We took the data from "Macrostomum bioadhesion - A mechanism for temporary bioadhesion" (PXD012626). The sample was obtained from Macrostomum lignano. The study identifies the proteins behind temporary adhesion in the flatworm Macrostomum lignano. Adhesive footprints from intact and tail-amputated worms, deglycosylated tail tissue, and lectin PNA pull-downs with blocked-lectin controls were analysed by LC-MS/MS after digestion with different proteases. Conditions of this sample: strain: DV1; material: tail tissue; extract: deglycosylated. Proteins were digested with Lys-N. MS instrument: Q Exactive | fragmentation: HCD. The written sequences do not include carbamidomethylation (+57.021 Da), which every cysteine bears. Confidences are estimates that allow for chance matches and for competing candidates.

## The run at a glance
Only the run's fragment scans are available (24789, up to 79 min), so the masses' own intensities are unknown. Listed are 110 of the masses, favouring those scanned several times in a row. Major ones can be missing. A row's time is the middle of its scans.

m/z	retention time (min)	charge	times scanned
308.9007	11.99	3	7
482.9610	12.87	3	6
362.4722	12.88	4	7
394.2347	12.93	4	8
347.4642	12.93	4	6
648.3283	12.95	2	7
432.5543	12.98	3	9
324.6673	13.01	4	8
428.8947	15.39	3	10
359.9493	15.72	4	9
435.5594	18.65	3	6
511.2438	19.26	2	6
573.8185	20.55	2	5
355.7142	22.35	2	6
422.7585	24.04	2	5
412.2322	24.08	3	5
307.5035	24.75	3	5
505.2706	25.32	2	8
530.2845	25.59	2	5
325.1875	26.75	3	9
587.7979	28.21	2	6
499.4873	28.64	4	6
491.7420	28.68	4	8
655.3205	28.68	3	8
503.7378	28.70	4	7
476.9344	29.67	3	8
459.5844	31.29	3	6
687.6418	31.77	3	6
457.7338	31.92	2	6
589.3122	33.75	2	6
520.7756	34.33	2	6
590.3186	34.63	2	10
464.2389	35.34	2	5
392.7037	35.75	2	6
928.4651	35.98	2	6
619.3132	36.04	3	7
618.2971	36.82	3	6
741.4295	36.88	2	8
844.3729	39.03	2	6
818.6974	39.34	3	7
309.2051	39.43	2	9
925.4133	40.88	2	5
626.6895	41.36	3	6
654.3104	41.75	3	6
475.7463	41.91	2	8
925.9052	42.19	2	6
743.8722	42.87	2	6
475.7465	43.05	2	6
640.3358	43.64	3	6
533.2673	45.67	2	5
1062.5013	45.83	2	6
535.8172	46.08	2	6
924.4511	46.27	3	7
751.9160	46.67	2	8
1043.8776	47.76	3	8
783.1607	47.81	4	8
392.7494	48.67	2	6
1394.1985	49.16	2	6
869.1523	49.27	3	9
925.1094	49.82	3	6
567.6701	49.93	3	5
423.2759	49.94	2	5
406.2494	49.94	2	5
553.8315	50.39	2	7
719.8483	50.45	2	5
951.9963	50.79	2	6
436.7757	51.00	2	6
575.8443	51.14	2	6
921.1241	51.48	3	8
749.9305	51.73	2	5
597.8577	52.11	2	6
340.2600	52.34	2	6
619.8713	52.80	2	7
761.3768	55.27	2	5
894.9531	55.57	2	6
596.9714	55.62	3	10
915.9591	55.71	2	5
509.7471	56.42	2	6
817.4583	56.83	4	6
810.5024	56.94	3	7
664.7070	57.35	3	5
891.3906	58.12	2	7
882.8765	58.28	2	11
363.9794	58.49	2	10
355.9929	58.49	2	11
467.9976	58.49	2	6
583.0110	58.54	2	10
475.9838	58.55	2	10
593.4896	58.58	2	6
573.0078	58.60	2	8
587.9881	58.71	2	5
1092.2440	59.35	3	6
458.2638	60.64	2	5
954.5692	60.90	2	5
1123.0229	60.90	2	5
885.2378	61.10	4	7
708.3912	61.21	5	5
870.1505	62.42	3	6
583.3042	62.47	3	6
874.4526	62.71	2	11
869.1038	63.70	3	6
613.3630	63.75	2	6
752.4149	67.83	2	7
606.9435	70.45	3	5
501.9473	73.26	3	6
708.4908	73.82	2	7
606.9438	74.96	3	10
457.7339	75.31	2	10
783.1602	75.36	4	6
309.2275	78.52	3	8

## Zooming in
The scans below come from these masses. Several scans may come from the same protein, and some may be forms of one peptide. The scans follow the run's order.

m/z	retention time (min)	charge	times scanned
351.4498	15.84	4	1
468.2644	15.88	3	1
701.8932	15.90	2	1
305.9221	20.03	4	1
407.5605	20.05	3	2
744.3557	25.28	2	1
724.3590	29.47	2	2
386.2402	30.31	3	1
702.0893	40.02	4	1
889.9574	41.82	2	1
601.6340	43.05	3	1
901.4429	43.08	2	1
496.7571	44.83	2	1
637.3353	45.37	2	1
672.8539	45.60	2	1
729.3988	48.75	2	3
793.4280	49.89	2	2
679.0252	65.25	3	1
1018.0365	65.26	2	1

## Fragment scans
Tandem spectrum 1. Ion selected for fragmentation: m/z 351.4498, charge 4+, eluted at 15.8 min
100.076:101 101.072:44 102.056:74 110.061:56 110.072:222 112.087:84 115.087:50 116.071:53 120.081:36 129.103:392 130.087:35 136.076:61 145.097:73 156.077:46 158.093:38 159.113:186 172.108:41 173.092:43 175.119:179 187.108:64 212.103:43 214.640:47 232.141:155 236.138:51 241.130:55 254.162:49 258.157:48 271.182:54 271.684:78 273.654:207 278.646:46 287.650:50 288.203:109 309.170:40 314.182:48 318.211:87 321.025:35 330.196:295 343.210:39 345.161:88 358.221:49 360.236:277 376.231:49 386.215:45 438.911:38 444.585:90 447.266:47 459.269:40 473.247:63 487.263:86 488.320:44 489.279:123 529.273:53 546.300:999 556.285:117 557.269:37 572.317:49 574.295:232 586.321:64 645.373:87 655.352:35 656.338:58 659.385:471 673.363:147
Fragment ions: {"y1": 175.12, "y2": 232.14, "y3": 360.24, "y4": 489.28, "y5": 546.30, "y5(2+)": 273.65, "y6": 659.39, "y6(2+)": 330.20, "y12(3+)": 444.59, "b2": 173.09, "b11(2+)": 586.32, "y1-NH3": 158.09, "y3-NH3": 343.21, "y3-NH3(2+)": 172.11, "y4-H2O(2+)": 236.14, "y5-NH3": 529.27, "a2": 145.10, "int SV-CO": 159.11, "int SV": 187.11, "int TR": 258.16, "int RTQ": 386.22, "int RTQS": 473.25, "int TRTQ": 487.26, "Imm-Q": 101.07, "Imm-E": 102.06, "Imm-R-NH3": 112.09}
Call: ATRTQSVLGEKGR
Confidence: firm

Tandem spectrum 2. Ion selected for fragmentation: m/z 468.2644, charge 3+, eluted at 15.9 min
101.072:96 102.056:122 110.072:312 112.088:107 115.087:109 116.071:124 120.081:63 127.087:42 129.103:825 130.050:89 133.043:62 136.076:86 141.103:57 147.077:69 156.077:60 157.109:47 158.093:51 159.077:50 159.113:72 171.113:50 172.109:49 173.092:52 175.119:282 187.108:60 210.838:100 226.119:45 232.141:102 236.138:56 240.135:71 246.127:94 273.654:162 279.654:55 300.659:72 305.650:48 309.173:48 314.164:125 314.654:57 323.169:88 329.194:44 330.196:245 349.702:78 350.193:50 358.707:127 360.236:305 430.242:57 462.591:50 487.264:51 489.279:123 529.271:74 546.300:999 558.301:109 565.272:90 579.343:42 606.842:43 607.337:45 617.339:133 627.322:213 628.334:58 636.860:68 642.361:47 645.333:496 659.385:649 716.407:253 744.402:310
The same neutral mass as scan 1, in a different charge state and at about the same time. Recurring here: that scan's y1, y2, y3, y4, y5, y5(2+), y6 and y6(2+).
Fragment ions: {"y1": 175.12, "y2": 232.14, "y3": 360.24, "y4": 489.28, "y5": 546.30, "y5(2+)": 273.65, "y6": 659.39, "y6(2+)": 330.20, "b2": 173.09, "b3": 329.19, "b4": 430.24, "b5": 558.30, "b5(2+)": 279.65, "b6": 645.33, "b6(2+)": 323.17, "b7": 744.40, "y1-H2O": 157.11, "y1-NH3": 158.09, "y3-NH3(2+)": 172.11, "y4-H2O(2+)": 236.14, "y5-NH3": 529.27, "y6-NH3": 642.36, "y11-H2O(2+)": 606.84, "y11-NH3(2+)": 607.34, "b6-H2O": 627.32, "b6-H2O(2+)": 314.16, "b6-NH3(2+)": 314.65, "a6": 617.34, "a7": 716.41, "p-NH3(3+)": 462.59, "int SV-CO": 159.11, "int LG": 171.11, "int SV": 187.11, "int TRTQ": 487.26, "Imm-Q": 101.07, "Imm-E": 102.06, "Imm-R-NH3": 112.09}
Call: ATRTQSVLGEKGR
Confidence: firm

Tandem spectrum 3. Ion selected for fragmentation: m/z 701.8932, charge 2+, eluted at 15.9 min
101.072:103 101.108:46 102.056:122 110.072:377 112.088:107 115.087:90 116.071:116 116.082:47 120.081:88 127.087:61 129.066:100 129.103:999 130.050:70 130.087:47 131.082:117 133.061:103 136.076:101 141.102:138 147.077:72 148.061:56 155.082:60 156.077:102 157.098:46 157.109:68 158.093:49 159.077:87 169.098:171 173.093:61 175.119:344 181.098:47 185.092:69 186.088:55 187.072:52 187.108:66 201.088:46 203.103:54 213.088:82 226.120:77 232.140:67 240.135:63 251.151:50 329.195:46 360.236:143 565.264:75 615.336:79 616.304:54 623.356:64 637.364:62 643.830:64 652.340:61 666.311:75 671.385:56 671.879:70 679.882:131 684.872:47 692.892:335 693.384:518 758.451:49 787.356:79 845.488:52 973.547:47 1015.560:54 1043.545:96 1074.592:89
The same neutral mass as scan 2, in a different charge state and at about the same time. Shared peaks include that scan's b2, b3, y1, y2 and y3.
Fragment ions: {"y1": 175.12, "y2": 232.14, "y3": 360.24, "y7": 758.45, "y8": 845.49, "y9": 973.55, "y10": 1074.59, "b2": 173.09, "b3": 329.20, "b10": 1043.55, "y1-H2O": 157.11, "y1-NH3": 158.09, "b2-H2O": 155.08, "a10": 1015.56, "p-H2O(2+)": 692.89, "p-NH3(2+)": 693.38, "Imm-Q": 101.07, "Imm-K": 101.11, "Imm-E": 102.06, "Imm-R-NH3": 112.09}
Call: ATRTQSVLGEKGR
Confidence: firm

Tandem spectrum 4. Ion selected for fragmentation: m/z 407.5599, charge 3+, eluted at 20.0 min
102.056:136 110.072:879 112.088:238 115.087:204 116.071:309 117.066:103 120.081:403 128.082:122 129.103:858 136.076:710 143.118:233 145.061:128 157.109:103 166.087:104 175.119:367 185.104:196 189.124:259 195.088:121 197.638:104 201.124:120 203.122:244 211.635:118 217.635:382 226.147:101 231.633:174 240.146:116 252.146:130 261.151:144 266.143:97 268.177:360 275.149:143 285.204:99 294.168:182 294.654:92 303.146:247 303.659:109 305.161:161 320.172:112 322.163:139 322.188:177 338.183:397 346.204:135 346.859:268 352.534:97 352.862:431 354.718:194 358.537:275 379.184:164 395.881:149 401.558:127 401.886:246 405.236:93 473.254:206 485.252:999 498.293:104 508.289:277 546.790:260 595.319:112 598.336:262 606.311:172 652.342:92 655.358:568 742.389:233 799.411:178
Fragment ions: {"y1": 166.09, "y2": 322.19, "y3": 485.25, "y4": 598.34, "y5": 655.36, "y6": 742.39, "y7": 799.41, "y9(2+)": 546.79, "b2": 285.20, "b3(2+)": 211.64, "b4(2+)": 240.15, "y2-NH3": 305.16, "b2-NH3": 268.18, "b3-NH3": 405.24, "b3-NH3(2+)": 203.12, "b4-NH3(2+)": 231.63, "b5-NH3(2+)": 275.15, "b6-NH3": 606.31, "b6-NH3(2+)": 303.66, "p-H2O(3+)": 401.56, "p-NH3(3+)": 401.89, "int GS-CO": 117.07, "int GS": 145.06, "int HG": 195.09, "int RH": 294.17, "int YR": 320.17, "Imm-H": 110.07, "Imm-R-NH3": 112.09, "Imm-F": 120.08, "Imm-Y": 136.08}
Call: KRHGSGLYRF
Confidence: firm

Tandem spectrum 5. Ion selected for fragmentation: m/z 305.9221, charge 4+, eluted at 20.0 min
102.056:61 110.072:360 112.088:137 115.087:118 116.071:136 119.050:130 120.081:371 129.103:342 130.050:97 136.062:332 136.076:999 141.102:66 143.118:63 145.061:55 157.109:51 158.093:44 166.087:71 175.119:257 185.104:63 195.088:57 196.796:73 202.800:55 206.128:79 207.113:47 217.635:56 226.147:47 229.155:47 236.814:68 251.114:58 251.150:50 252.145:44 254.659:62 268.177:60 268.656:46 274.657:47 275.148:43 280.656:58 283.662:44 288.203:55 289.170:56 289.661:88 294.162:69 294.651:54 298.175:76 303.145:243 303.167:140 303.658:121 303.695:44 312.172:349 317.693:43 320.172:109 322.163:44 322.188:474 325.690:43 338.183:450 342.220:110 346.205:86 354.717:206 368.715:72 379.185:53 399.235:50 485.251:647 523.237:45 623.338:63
Same neutral mass as scan 4, at another charge and at about the same time. Recurring here: that scan's y1, y2 and y3.
Fragment ions: {"y1": 166.09, "y2": 322.19, "y3": 485.25, "b5(2+)": 283.66, "b6": 623.34, "b6(2+)": 312.17, "b7(2+)": 368.72, "b2-NH3": 268.18, "b5-H2O(2+)": 274.66, "b5-NH3(2+)": 275.15, "b6-H2O(2+)": 303.17, "b6-NH3(2+)": 303.66, "int GS": 145.06, "int HG": 195.09, "int YR": 320.17, "Imm-H": 110.07, "Imm-R-NH3": 112.09, "Imm-F": 120.08, "Imm-Y": 136.08}
Call: KRHGSGLYRF
Confidence: firm

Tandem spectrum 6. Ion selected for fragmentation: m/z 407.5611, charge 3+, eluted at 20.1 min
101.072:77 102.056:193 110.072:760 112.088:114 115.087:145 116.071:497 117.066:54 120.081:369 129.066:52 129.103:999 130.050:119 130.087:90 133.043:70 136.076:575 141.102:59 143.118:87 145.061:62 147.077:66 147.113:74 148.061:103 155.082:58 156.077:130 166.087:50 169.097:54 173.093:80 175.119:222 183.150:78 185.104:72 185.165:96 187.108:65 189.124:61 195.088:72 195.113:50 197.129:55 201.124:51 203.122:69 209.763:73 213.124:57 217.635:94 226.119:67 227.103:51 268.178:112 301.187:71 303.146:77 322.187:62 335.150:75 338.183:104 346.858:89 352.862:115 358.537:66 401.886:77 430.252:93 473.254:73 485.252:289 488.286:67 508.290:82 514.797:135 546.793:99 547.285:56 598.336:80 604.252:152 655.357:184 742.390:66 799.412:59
The same neutral mass as scan 5, at another charge and at about the same time. The peaks in common include scan 5's y1, y2 and y3.
Fragment ions: {"y1": 166.09, "y2": 322.19, "y3": 485.25, "y4": 598.34, "y5": 655.36, "y6": 742.39, "y7": 799.41, "y9(2+)": 546.79, "b2-NH3": 268.18, "b3-NH3(2+)": 203.12, "p-NH3(3+)": 401.89, "Imm-H": 110.07, "Imm-R-NH3": 112.09, "Imm-F": 120.08, "Imm-Y": 136.08}
Call: KRHGSGLYRF
Confidence: firm

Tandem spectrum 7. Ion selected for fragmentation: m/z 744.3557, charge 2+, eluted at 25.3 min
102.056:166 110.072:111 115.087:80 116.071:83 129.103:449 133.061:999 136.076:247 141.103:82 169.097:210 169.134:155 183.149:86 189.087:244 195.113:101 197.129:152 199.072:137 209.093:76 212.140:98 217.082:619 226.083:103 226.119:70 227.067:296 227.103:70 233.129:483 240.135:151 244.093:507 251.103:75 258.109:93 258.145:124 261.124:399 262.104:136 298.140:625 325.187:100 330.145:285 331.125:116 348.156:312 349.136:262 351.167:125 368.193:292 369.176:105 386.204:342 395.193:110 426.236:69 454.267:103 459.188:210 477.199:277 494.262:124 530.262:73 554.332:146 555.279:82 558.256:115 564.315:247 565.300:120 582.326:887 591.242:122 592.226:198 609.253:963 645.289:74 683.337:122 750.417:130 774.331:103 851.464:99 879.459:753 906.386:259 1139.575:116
Fragment ions: {"y1": 133.06, "y2": 262.10, "y3": 349.14, "y5": 609.25, "y8": 906.39, "b2": 258.15, "b3": 386.20, "b5": 582.33, "b7": 750.42, "b8": 879.46, "b10": 1139.58, "y2-H2O": 244.09, "y3-H2O": 331.13, "y5-H2O": 591.24, "y5-NH3": 592.23, "b2-H2O": 240.14, "b3-H2O": 368.19, "b3-NH3": 369.18, "b5-H2O": 564.32, "b5-NH3": 565.30, "a5": 554.33, "a8": 851.46, "int PA-CO": 141.10, "int PA": 169.10, "int PV-CO": 169.13, "int SE-CO": 189.09, "int PV": 197.13, "int SE-H2O": 199.07, "int EP-H2O": 209.09, "int SE": 217.08, "int QP": 226.12, "int EP": 227.10, "int PY-CO": 233.13, "int YS": 251.10, "int EQ": 258.11, "int PY": 261.12, "int PAE": 298.14, "int QPV": 325.19, "int PYS-H2O": 330.15, "int PYS": 348.16, "int PAEP": 395.19, "int EPYS": 477.20, "int PVPAE": 494.26, "int PAEPY": 558.26, "int PAEPYS": 645.29, "Imm-E": 102.06, "Imm-Y": 136.08}
Call: KEQPVPAEPYSEN
Confidence: firm

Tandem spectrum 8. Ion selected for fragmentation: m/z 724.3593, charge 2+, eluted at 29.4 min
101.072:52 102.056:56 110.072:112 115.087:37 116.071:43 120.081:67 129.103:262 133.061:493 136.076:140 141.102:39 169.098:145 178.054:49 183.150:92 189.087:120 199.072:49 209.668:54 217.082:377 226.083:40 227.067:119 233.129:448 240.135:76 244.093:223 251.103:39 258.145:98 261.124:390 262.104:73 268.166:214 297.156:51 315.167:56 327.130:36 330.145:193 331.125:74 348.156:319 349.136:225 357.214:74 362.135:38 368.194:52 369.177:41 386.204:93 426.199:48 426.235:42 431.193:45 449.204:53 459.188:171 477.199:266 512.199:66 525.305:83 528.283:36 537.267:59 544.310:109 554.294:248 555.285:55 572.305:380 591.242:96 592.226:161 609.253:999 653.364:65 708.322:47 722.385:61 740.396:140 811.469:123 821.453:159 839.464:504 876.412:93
Fragment ions: {"y1": 133.06, "y2": 262.10, "y3": 349.14, "y4": 512.20, "y5": 609.25, "y6": 708.32, "y8": 876.41, "b2": 258.15, "b3": 386.20, "b5": 572.31, "b7": 740.40, "b8": 839.46, "y2-H2O": 244.09, "y3-H2O": 331.13, "y5-H2O": 591.24, "y5-NH3": 592.23, "b2-H2O": 240.14, "b3-H2O": 368.19, "b3-NH3": 369.18, "b5-H2O": 554.29, "b7-H2O": 722.39, "b8-H2O": 821.45, "a5": 544.31, "a8": 811.47, "int PA-CO": 141.10, "int PA": 169.10, "int SE-CO": 189.09, "int SE-H2O": 199.07, "int SE": 217.08, "int PY-CO": 233.13, "int YS": 251.10, "int PY": 261.12, "int VPA": 268.17, "int QSV-H2O": 297.16, "int QSV": 315.17, "int PYS-H2O": 330.15, "int PYS": 348.16, "int PYSE": 477.20, "int PAVPY": 528.28, "Imm-Q": 101.07, "Imm-E": 102.06, "Imm-Y": 136.08}
Call: KEQSVPAVPYSEN
Confidence: firm

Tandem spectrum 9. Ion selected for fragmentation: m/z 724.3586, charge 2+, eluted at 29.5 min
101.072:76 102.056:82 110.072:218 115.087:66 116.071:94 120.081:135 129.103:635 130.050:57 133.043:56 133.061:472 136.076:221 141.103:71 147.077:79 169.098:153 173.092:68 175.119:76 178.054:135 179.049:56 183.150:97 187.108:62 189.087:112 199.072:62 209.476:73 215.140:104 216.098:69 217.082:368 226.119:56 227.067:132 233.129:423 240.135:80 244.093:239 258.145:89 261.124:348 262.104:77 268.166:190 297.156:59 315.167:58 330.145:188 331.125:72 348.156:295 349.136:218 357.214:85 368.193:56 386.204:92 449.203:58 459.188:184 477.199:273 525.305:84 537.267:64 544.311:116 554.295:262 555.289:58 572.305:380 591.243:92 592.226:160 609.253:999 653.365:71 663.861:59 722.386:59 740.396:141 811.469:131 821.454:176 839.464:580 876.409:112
Same precursor as scan 8 and at about the same time. Recurring here: that scan's b5, b7, b8, y1, y2, y3, y5 and y8.
Fragment ions: {"y1": 133.06, "y2": 262.10, "y3": 349.14, "y5": 609.25, "y8": 876.41, "b2": 258.15, "b3": 386.20, "b5": 572.31, "b7": 740.40, "b8": 839.46, "y2-H2O": 244.09, "y3-H2O": 331.13, "y5-H2O": 591.24, "y5-NH3": 592.23, "b2-H2O": 240.14, "b3-H2O": 368.19, "b5-H2O": 554.30, "b7-H2O": 722.39, "b8-H2O": 821.45, "a5": 544.31, "a8": 811.47, "int PA-CO": 141.10, "int PA": 169.10, "int SV": 187.11, "int SE-CO": 189.09, "int SE-H2O": 199.07, "int QS": 216.10, "int SE": 217.08, "int PY-CO": 233.13, "int PY": 261.12, "int VPA": 268.17, "int QSV-H2O": 297.16, "int QSV": 315.17, "int PYS-H2O": 330.15, "int PYS": 348.16, "int PYSE": 477.20, "Imm-Q": 101.07, "Imm-E": 102.06, "Imm-Y": 136.08}
Call: KEQSVPAVPYSEN
Confidence: firm

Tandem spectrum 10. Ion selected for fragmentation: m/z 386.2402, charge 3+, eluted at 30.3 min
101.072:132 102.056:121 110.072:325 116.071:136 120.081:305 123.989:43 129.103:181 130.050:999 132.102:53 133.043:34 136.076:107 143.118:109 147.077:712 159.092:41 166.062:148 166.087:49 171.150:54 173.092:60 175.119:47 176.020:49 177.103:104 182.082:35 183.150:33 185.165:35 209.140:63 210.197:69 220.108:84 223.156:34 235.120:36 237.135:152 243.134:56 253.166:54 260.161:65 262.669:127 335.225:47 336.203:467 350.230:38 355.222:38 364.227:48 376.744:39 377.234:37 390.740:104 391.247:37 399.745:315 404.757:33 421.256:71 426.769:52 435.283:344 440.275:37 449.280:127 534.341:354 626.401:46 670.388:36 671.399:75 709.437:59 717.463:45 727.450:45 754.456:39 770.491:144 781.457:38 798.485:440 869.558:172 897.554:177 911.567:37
Fragment ions: {"y1": 147.08, "y2": 260.16, "b5": 626.40, "b6": 727.45, "b6(2+)": 364.23, "b7": 798.49, "b7(2+)": 399.75, "b8": 897.55, "b8(2+)": 449.28, "y1-NH3": 130.05, "y2-NH3": 243.13, "b6-H2O": 709.44, "b6-H2O(2+)": 355.22, "b7-NH3": 781.46, "b7-H2O(2+)": 390.74, "b8-H2O(2+)": 440.28, "a7": 770.49, "a8": 869.56, "int TA": 173.09, "Imm-Q": 101.07, "Imm-E": 102.06}
Call: KVRELTAVLQ
Confidence: firm

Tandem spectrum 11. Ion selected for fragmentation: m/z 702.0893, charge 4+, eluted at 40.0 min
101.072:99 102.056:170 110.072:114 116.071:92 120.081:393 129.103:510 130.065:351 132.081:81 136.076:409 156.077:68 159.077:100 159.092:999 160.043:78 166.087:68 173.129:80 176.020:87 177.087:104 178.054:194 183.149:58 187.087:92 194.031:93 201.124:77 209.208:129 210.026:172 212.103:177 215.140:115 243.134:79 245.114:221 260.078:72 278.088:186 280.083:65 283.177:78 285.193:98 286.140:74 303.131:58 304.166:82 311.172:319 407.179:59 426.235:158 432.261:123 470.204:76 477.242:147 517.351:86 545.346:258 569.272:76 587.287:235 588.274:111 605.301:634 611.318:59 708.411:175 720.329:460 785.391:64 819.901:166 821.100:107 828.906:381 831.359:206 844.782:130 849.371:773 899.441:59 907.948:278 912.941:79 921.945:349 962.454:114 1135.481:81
Fragment ions: {"y2": 177.09, "y5": 477.24, "y6": 605.30, "y7": 720.33, "y8": 849.37, "y9": 962.45, "b3": 285.19, "b4": 432.26, "b5": 545.35, "b6": 708.41, "b14(2+)": 785.39, "b15(2+)": 828.91, "b16(2+)": 921.95, "y2-H2O": 159.08, "y4-H2O": 303.13, "y6-H2O": 587.29, "y6-NH3": 588.27, "y8-H2O": 831.36, "b15-H2O(2+)": 819.90, "b16-H2O(2+)": 912.94, "a5": 517.35, "int IE-CO": 215.14, "int IE": 243.13, "int GVF": 304.17, "Imm-Q": 101.07, "Imm-E": 102.06, "Imm-F": 120.08, "Imm-Y": 136.08, "Imm-W": 159.09}
Call: KGVFIYPDGSRYEGSWIEDQRSGTG as its M+1 isotope
Confidence: firm

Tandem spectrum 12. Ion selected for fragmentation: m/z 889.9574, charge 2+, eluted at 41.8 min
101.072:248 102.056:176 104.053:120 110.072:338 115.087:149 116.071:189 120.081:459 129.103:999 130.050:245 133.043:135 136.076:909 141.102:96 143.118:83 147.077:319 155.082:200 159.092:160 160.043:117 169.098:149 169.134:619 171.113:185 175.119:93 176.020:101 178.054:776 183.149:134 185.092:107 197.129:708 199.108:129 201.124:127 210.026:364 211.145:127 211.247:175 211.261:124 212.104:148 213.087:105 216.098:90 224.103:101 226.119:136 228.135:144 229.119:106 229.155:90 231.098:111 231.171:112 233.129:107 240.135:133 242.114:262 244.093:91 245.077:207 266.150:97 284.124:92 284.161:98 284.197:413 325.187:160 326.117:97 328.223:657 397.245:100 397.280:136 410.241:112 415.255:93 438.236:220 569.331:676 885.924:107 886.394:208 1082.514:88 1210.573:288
Fragment ions: -
Call: no reliable match

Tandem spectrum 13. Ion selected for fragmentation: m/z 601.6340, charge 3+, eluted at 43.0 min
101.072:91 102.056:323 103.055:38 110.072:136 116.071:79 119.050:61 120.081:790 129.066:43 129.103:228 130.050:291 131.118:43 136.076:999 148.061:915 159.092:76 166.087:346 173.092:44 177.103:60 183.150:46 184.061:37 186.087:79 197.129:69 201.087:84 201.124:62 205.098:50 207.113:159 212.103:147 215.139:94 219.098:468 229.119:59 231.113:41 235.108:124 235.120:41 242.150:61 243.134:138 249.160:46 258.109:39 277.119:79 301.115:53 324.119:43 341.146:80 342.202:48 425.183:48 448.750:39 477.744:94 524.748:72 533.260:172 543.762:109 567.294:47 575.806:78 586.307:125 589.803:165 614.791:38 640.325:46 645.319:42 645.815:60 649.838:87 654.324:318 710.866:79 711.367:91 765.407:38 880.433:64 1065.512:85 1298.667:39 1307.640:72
Fragment ions: {"y1": 148.06, "y2": 219.10, "b6": 765.41, "b7": 880.43, "b9": 1065.51, "b9(2+)": 533.26, "b10(2+)": 589.80, "b11": 1307.64, "b11(2+)": 654.32, "b12(2+)": 710.87, "y1-H2O": 130.05, "y2-H2O": 201.09, "b9-NH3(2+)": 524.75, "b11-H2O(2+)": 645.32, "b11-NH3(2+)": 645.82, "int FG-CO": 177.10, "int GQ": 186.09, "int FG": 205.10, "int YA-CO": 207.11, "int IE-CO": 215.14, "int YA": 235.11, "int QI": 242.15, "int IE": 243.13, "int FE": 277.12, "int DGQ": 301.12, "Imm-Q": 101.07, "Imm-E": 102.06, "Imm-F": 120.08, "Imm-Y": 136.08, "b12(2+) 13C": 711.37}
Call: KRFGFEDGQIEIYAE as its M+1 isotope
Confidence: firm

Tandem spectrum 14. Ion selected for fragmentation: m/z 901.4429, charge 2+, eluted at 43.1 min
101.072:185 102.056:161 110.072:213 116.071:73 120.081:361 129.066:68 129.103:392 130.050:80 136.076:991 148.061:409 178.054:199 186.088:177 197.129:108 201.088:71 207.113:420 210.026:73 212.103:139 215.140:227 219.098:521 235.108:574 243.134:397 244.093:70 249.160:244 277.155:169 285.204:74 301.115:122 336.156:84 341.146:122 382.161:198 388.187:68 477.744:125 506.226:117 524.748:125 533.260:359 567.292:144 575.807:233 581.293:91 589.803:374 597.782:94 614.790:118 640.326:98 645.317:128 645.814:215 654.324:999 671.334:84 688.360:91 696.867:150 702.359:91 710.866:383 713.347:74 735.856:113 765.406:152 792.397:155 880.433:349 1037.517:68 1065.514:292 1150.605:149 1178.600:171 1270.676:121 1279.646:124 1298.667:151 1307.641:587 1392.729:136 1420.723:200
Fragment ions: {"y1": 148.06, "y2": 219.10, "y3": 382.16, "b2": 285.20, "b6": 765.41, "b7": 880.43, "b9": 1065.51, "b9(2+)": 533.26, "b10": 1178.60, "b10(2+)": 589.80, "b11": 1307.64, "b11(2+)": 654.32, "b12": 1420.72, "b12(2+)": 710.87, "b13(2+)": 792.40, "y1-H2O": 130.05, "y2-H2O": 201.09, "b9-NH3(2+)": 524.75, "b10-NH3(2+)": 581.29, "b11-H2O(2+)": 645.32, "b11-NH3(2+)": 645.81, "b12-NH3(2+)": 702.36, "a9": 1037.52, "a10": 1150.61, "a11": 1279.65, "a12": 1392.73, "int GQ": 186.09, "int YA-CO": 207.11, "int IE-CO": 215.14, "int YA": 235.11, "int IE": 243.13, "int IY-CO": 249.16, "int IY": 277.16, "int DGQ": 301.12, "Imm-Q": 101.07, "Imm-E": 102.06, "Imm-F": 120.08, "Imm-Y": 136.08}
Call: KRFGFEDGQIEIYAE
Confidence: firm

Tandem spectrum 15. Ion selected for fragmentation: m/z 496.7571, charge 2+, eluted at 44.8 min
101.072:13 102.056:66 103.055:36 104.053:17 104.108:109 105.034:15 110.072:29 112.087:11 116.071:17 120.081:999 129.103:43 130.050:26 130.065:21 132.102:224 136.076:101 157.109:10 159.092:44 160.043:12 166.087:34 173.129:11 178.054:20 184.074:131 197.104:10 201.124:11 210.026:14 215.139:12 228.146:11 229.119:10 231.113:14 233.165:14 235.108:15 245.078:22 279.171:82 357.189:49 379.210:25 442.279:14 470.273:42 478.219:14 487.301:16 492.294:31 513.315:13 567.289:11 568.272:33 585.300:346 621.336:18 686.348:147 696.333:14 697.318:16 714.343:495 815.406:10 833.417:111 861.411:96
Fragment ions: {"y1": 132.10, "y2": 279.17, "b2": 228.15, "b3": 357.19, "b4": 470.27, "b5": 585.30, "b6": 714.34, "b7": 861.41, "b5-H2O": 567.29, "b5-NH3": 568.27, "b6-H2O": 696.33, "b6-NH3": 697.32, "a4": 442.28, "a6": 686.35, "a7": 833.42, "int LD-CO": 201.12, "int LD": 229.12, "int DE": 245.08, "Imm-E": 102.06, "Imm-R-NH3": 112.09, "Imm-F": 120.08}
Call: RAELDEFL
Confidence: firm

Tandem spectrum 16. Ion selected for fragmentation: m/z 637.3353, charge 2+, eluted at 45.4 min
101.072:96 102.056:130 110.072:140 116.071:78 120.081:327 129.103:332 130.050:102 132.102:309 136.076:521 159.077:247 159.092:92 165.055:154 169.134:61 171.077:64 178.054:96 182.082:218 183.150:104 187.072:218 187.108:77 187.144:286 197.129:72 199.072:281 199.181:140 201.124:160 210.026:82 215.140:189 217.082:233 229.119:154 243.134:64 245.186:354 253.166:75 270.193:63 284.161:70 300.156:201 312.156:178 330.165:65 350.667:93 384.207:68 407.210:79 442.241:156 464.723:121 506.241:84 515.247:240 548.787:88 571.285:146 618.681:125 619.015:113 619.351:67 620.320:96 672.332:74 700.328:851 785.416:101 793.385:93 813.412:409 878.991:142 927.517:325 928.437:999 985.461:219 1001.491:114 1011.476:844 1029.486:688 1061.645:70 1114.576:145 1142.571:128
Fragment ions: {"y1": 132.10, "y2": 245.19, "b2": 270.19, "b4": 442.24, "b5": 571.29, "b6": 700.33, "b6(2+)": 350.67, "b7": 813.41, "b7(2+)": 407.21, "b8": 928.44, "b8(2+)": 464.72, "b9": 1029.49, "b9(2+)": 515.25, "b10": 1142.57, "b2-NH3": 253.17, "b9-H2O": 1011.48, "b9-H2O(2+)": 506.24, "a6": 672.33, "a7": 785.42, "a9": 1001.49, "a10": 1114.58, "int TL-CO": 187.14, "int TL-H2O": 197.13, "int DT-H2O": 199.07, "int LD-CO": 201.12, "int TL": 215.14, "int DT": 217.08, "int LD": 229.12, "int EL": 243.13, "int LDT-H2O": 312.16, "int LDT": 330.17, "Imm-E": 102.06}
Call: IRGDEELDTLI
Confidence: firm

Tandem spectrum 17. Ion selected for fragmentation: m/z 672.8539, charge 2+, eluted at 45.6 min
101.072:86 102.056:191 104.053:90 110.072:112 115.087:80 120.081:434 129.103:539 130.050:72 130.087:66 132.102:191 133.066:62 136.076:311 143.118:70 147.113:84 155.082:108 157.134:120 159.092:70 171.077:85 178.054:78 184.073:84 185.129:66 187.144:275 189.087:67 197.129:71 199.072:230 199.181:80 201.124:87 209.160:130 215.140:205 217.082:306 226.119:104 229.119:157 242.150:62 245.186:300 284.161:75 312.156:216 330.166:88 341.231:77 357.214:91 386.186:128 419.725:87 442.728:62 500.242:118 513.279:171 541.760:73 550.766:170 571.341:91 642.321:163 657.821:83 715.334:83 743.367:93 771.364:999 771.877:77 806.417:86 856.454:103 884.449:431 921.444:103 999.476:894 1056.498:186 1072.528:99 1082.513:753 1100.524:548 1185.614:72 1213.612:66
Relative to scan 16, the neutral mass is about 71.04 Da heavier. The peaks in common include that scan's y1 and y2. Moved by the same mass, divided by the ion's charge: scan 16's b2 to 341.23 (b3 here), b4 to 513.28 (b5 here), b5 to 642.32 (b6 here), b6 to 771.36 (b7 here), b6(2+) to 386.19 (b7(2+) here).
Fragment ions: {"y1": 132.10, "y2": 245.19, "b2": 185.13, "b3": 341.23, "b5": 513.28, "b6": 642.32, "b7": 771.36, "b7(2+)": 386.19, "b8": 884.45, "b8(2+)": 442.73, "b9": 999.48, "b9(2+)": 500.24, "b10": 1100.52, "b10(2+)": 550.77, "b11": 1213.61, "b10-H2O": 1082.51, "b10-H2O(2+)": 541.76, "a2": 157.13, "a7": 743.37, "a8": 856.45, "a10": 1072.53, "a11": 1185.61, "int TL-CO": 187.14, "int DT-CO": 189.09, "int TL-H2O": 197.13, "int DT-H2O": 199.07, "int LD-CO": 201.12, "int TL": 215.14, "int DT": 217.08, "int LD": 229.12, "int LDT-H2O": 312.16, "int LDT": 330.17, "Imm-E": 102.06}
Call: AIRGDEELDTLI
Confidence: firm

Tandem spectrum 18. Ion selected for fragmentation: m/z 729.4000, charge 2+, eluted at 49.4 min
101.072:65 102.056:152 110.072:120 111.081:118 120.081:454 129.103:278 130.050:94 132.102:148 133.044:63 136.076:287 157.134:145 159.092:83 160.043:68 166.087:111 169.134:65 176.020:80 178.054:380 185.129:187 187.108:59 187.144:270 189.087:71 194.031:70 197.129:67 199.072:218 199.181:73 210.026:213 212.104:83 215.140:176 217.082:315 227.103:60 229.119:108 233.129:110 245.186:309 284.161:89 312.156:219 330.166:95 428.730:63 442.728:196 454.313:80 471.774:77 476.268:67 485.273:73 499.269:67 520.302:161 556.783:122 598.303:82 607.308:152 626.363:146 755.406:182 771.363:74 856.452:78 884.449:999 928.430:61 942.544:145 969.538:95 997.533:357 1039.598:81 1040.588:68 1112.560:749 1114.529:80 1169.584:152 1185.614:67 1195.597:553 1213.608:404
Against scan 17, this peptide measures about 113.09 Da heavier. Shared peaks include scan 17's y1 and y2. Shifted by that mass, divided by the ion's charge: that scan's b3 to 454.31 (b4 here), b5 to 626.36 (b6 here), b6 to 755.41 (b7 here), b7 to 884.45 (b8 here), b7(2+) to 442.73 (b8(2+) here).
Fragment ions: {"y1": 132.10, "y2": 245.19, "b2": 185.13, "b4": 454.31, "b6": 626.36, "b7": 755.41, "b8": 884.45, "b8(2+)": 442.73, "b9": 997.53, "b9(2+)": 499.27, "b10": 1112.56, "b10(2+)": 556.78, "b11": 1213.61, "b11(2+)": 607.31, "b11-H2O": 1195.60, "b11-H2O(2+)": 598.30, "a2": 157.13, "a8": 856.45, "a9": 969.54, "a11": 1185.61, "int TL-CO": 187.14, "int DT-CO": 189.09, "int TL-H2O": 197.13, "int DT-H2O": 199.07, "int TL": 215.14, "int DT": 217.08, "int LD": 229.12, "int LDT-H2O": 312.16, "int LDT": 330.17, "Imm-E": 102.06}
Call: LAIRGDEELDTLI
Confidence: firm

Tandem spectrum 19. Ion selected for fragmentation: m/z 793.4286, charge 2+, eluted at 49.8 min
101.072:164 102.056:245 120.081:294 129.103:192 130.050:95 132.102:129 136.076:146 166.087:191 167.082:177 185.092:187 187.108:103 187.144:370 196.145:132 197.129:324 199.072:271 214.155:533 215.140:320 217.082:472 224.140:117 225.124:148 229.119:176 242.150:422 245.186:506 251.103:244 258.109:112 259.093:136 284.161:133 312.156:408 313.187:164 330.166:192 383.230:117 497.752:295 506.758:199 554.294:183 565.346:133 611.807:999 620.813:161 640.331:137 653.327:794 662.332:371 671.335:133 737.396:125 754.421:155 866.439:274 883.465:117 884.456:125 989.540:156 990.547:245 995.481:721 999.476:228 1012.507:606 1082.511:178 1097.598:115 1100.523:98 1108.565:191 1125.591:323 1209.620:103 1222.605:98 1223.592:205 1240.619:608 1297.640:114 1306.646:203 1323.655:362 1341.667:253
Against scan 18, this peptide measures about 128.06 Da heavier. Shared peaks include scan 18's y1 and y2. Shifted by that mass, divided by the ion's charge: scan 18's b2 to 313.19 (b3 here), b6 to 754.42 (b7 here), b7 to 883.47 (b8 here), b8 to 1012.51 (b9 here), b8(2+) to 506.76 (b9(2+) here).
Fragment ions: {"y1": 132.10, "y2": 245.19, "b2": 242.15, "b3": 313.19, "b7": 754.42, "b8": 883.47, "b9": 1012.51, "b9(2+)": 506.76, "b10": 1125.59, "b11": 1240.62, "b11(2+)": 620.81, "b12": 1341.67, "b12(2+)": 671.34, "b2-H2O": 224.14, "b2-NH3": 225.12, "b5-NH3": 565.35, "b7-NH3": 737.40, "b8-NH3": 866.44, "b9-NH3": 995.48, "b9-H2O(2+)": 497.75, "b10-NH3": 1108.57, "b10-H2O(2+)": 554.29, "b11-H2O": 1222.61, "b11-NH3": 1223.59, "b11-H2O(2+)": 611.81, "b12-H2O": 1323.66, "b12-H2O(2+)": 662.33, "a1": 101.07, "a2": 214.16, "a10": 1097.60, "int TL-CO": 187.14, "int TL-H2O": 197.13, "int DT-H2O": 199.07, "int TL": 215.14, "int DT": 217.08, "int LD": 229.12, "int EE": 259.09, "int LDT-H2O": 312.16, "int LDT": 330.17, "Imm-E": 102.06}
Call: QLAIRGDEELDTLI
Confidence: firm

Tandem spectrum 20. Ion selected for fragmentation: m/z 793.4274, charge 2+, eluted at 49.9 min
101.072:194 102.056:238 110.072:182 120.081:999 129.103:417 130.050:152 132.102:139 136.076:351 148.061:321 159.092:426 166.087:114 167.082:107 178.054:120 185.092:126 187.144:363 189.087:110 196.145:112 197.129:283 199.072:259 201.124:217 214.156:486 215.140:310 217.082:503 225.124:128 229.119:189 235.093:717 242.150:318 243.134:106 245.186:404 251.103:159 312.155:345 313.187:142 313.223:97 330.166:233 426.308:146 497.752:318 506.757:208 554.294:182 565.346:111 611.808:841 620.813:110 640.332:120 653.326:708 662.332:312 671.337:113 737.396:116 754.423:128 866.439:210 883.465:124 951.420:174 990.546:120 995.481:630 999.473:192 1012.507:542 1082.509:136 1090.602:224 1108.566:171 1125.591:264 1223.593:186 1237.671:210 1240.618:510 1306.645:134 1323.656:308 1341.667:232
The same precursor as scan 19 and at about the same time. Recurring here: scan 19's b9(2+), b10, b11, b11(2+), b12, b12(2+), y1 and y2.
Fragment ions: {"y1": 132.10, "y2": 245.19, "b2": 242.15, "b3": 313.19, "b7": 754.42, "b8": 883.47, "b9": 1012.51, "b9(2+)": 506.76, "b10": 1125.59, "b11": 1240.62, "b11(2+)": 620.81, "b12": 1341.67, "b12(2+)": 671.34, "b2-NH3": 225.12, "b5-NH3": 565.35, "b7-NH3": 737.40, "b8-NH3": 866.44, "b9-NH3": 995.48, "b9-H2O(2+)": 497.75, "b10-NH3": 1108.57, "b10-H2O(2+)": 554.29, "b11-NH3": 1223.59, "b11-H2O(2+)": 611.81, "b12-H2O": 1323.66, "b12-H2O(2+)": 662.33, "a1": 101.07, "a2": 214.16, "int TL-CO": 187.14, "int DT-CO": 189.09, "int TL-H2O": 197.13, "int DT-H2O": 199.07, "int LD-CO": 201.12, "int TL": 215.14, "int DT": 217.08, "int LD": 229.12, "int EL": 243.13, "int LDT-H2O": 312.16, "int LDT": 330.17, "Imm-E": 102.06}
Call: QLAIRGDEELDTLI
Confidence: firm

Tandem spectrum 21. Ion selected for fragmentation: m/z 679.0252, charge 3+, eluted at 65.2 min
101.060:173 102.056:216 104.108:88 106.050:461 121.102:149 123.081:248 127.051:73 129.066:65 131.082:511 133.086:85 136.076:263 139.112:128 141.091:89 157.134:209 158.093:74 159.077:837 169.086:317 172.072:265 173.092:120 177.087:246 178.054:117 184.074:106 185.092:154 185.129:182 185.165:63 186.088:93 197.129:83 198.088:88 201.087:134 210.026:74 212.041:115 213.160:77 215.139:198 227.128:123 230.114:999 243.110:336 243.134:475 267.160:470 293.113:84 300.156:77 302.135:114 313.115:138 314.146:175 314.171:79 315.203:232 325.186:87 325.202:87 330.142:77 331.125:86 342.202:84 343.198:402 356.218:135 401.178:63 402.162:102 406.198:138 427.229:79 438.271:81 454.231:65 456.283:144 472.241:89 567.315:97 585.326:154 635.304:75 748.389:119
Fragment ions: {"y1": 106.05, "y2": 177.09, "b2": 159.08, "b3": 230.11, "b4": 343.20, "b5": 456.28, "b6": 585.33, "b7": 748.39, "y4-H2O": 330.14, "y4-NH3": 331.13, "y5-H2O": 401.18, "y5-NH3": 402.16, "b4-H2O": 325.19, "b5-H2O": 438.27, "b6-H2O": 567.32, "a2": 131.08, "a4": 315.20, "int AG": 129.07, "int AI-CO": 157.13, "int NA-CO": 158.09, "int GN": 172.07, "int TA": 173.09, "int AI": 185.13, "int VL-CO": 185.17, "int NA": 186.09, "int LT-H2O": 197.13, "int AE": 201.09, "int VL": 213.16, "int LT": 215.14, "int AGN": 243.11, "int LE": 243.13, "int EY": 293.11, "int AEV": 300.16, "int TAE": 302.14, "int AGNA": 314.15, "int ELA": 314.17, "int EVL": 342.20, "int ILE": 356.22, "int LEY": 406.20, "Imm-E": 102.06, "Imm-Y": 136.08}
Call: SAAILEYLTAEVLELAGNAS
Confidence: good

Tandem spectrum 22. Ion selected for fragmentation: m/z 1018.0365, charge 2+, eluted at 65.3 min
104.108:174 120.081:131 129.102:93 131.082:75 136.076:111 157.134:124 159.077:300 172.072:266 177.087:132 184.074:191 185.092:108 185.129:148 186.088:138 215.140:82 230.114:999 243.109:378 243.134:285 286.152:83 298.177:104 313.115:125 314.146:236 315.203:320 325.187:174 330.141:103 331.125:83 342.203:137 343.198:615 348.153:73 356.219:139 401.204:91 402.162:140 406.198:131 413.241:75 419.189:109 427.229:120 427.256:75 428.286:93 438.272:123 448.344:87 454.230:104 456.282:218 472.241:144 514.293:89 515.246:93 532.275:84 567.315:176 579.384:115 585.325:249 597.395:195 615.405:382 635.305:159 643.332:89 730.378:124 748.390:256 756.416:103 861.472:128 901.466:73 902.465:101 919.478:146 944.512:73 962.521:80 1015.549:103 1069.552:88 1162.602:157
Same neutral mass as scan 21, in a different charge state and at about the same time. The peaks in common include scan 21's b2, b3, b4, b5, b6, b7 and y2.
Fragment ions: {"y2": 177.09, "y4": 348.15, "y5": 419.19, "y6": 532.28, "b2": 159.08, "b3": 230.11, "b4": 343.20, "b5": 456.28, "b6": 585.33, "b7": 748.39, "b8": 861.47, "b9": 962.52, "b11": 1162.60, "y4-H2O": 330.14, "y4-NH3": 331.13, "y5-NH3": 402.16, "y6-NH3": 515.25, "b4-H2O": 325.19, "b5-H2O": 438.27, "b6-H2O": 567.32, "b7-H2O": 730.38, "b9-H2O": 944.51, "b10-H2O": 1015.55, "a2": 131.08, "a4": 315.20, "a5": 428.29, "int AI-CO": 157.13, "int GN": 172.07, "int AI": 185.13, "int NA": 186.09, "int LT": 215.14, "int AGN": 243.11, "int LE": 243.13, "int AGNA": 314.15, "int EVL": 342.20, "int ILE": 356.22, "int TAEV": 401.20, "int LEY": 406.20, "int AEVL": 413.24, "int AILE": 427.26, "Imm-Y": 136.08}
Call: SAAILEYLTAEVLELAGNAS
Confidence: firm

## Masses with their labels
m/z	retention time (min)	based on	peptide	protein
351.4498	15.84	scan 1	ATRTQSVLGEKGR	40S ribosomal protein S3 (A0A267F0E0)
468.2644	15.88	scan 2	ATRTQSVLGEKGR	40S ribosomal protein S3 (A0A267F0E0)
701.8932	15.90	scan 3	ATRTQSVLGEKGR	40S ribosomal protein S3 (A0A267F0E0)
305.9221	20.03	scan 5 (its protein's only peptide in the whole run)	KRHGSGLYRF	Radial spoke head 1 homolog (A0A267ER11) (rests on one peptide)
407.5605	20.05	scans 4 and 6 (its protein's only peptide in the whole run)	KRHGSGLYRF	Radial spoke head 1 homolog (A0A267ER11) (rests on one peptide)
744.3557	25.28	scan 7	KEQPVPAEPYSEN	40S ribosomal protein S3 (A0A267F0E0)
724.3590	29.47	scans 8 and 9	KEQSVPAVPYSEN	a variant or close relative of 40S ribosomal protein S3 (A0A267F0E0)
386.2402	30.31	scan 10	KVRELTAVLQ	40S ribosomal protein S3 (A0A267F0E0)
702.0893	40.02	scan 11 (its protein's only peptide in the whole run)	KGVFIYPDGSRYEGSWIEDQRSGTG as its M+1 isotope	Radial spoke head 1 homolog (A0A267ER11) (rests on one peptide)
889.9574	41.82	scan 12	unknown	-
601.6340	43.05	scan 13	KRFGFEDGQIEIYAE as its M+1 isotope	40S ribosomal protein S3 (A0A267F0E0)
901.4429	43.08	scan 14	KRFGFEDGQIEIYAE	40S ribosomal protein S3 (A0A267F0E0)
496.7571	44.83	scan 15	RAELDEFL	40S ribosomal protein S3 (A0A267F0E0)
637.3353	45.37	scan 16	IRGDEELDTLI	Histone H2A (A0A267EGT4)
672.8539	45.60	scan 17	AIRGDEELDTLI	Histone H2A (A0A267EGT4)
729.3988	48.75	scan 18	LAIRGDEELDTLI	Histone H2A (A0A267EGT4)
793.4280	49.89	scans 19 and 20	QLAIRGDEELDTLI	Histone H2A (A0A267EGT4)
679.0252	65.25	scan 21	SAAILEYLTAEVLELAGNAS	Histone H2A (A0A267EGT4)
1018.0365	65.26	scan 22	SAAILEYLTAEVLELAGNAS	Histone H2A (A0A267EGT4)

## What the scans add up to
- Scans 1, 2, 3, 7, 8, 9, 10, 13, 14 and 15: 6 peptides of 40S ribosomal protein S3 (BOX15_Mlig008787g1, A0A267F0E0) or of its close relatives.
- Scans 4, 5, 6 and 11: 2 peptides of Radial spoke head 1 homolog (BOX15_Mlig015025g1, A0A267ER11). These scans cover residues 50-59 and 77-101 of its 321 residues.
- Scans 16, 17, 18, 19, 20, 21 and 22: 5 peptides of Histone H2A (BOX15_Mlig010428g2, A0A267EGT4). These scans cover residues 63-82 and 96-109 of its 140 residues.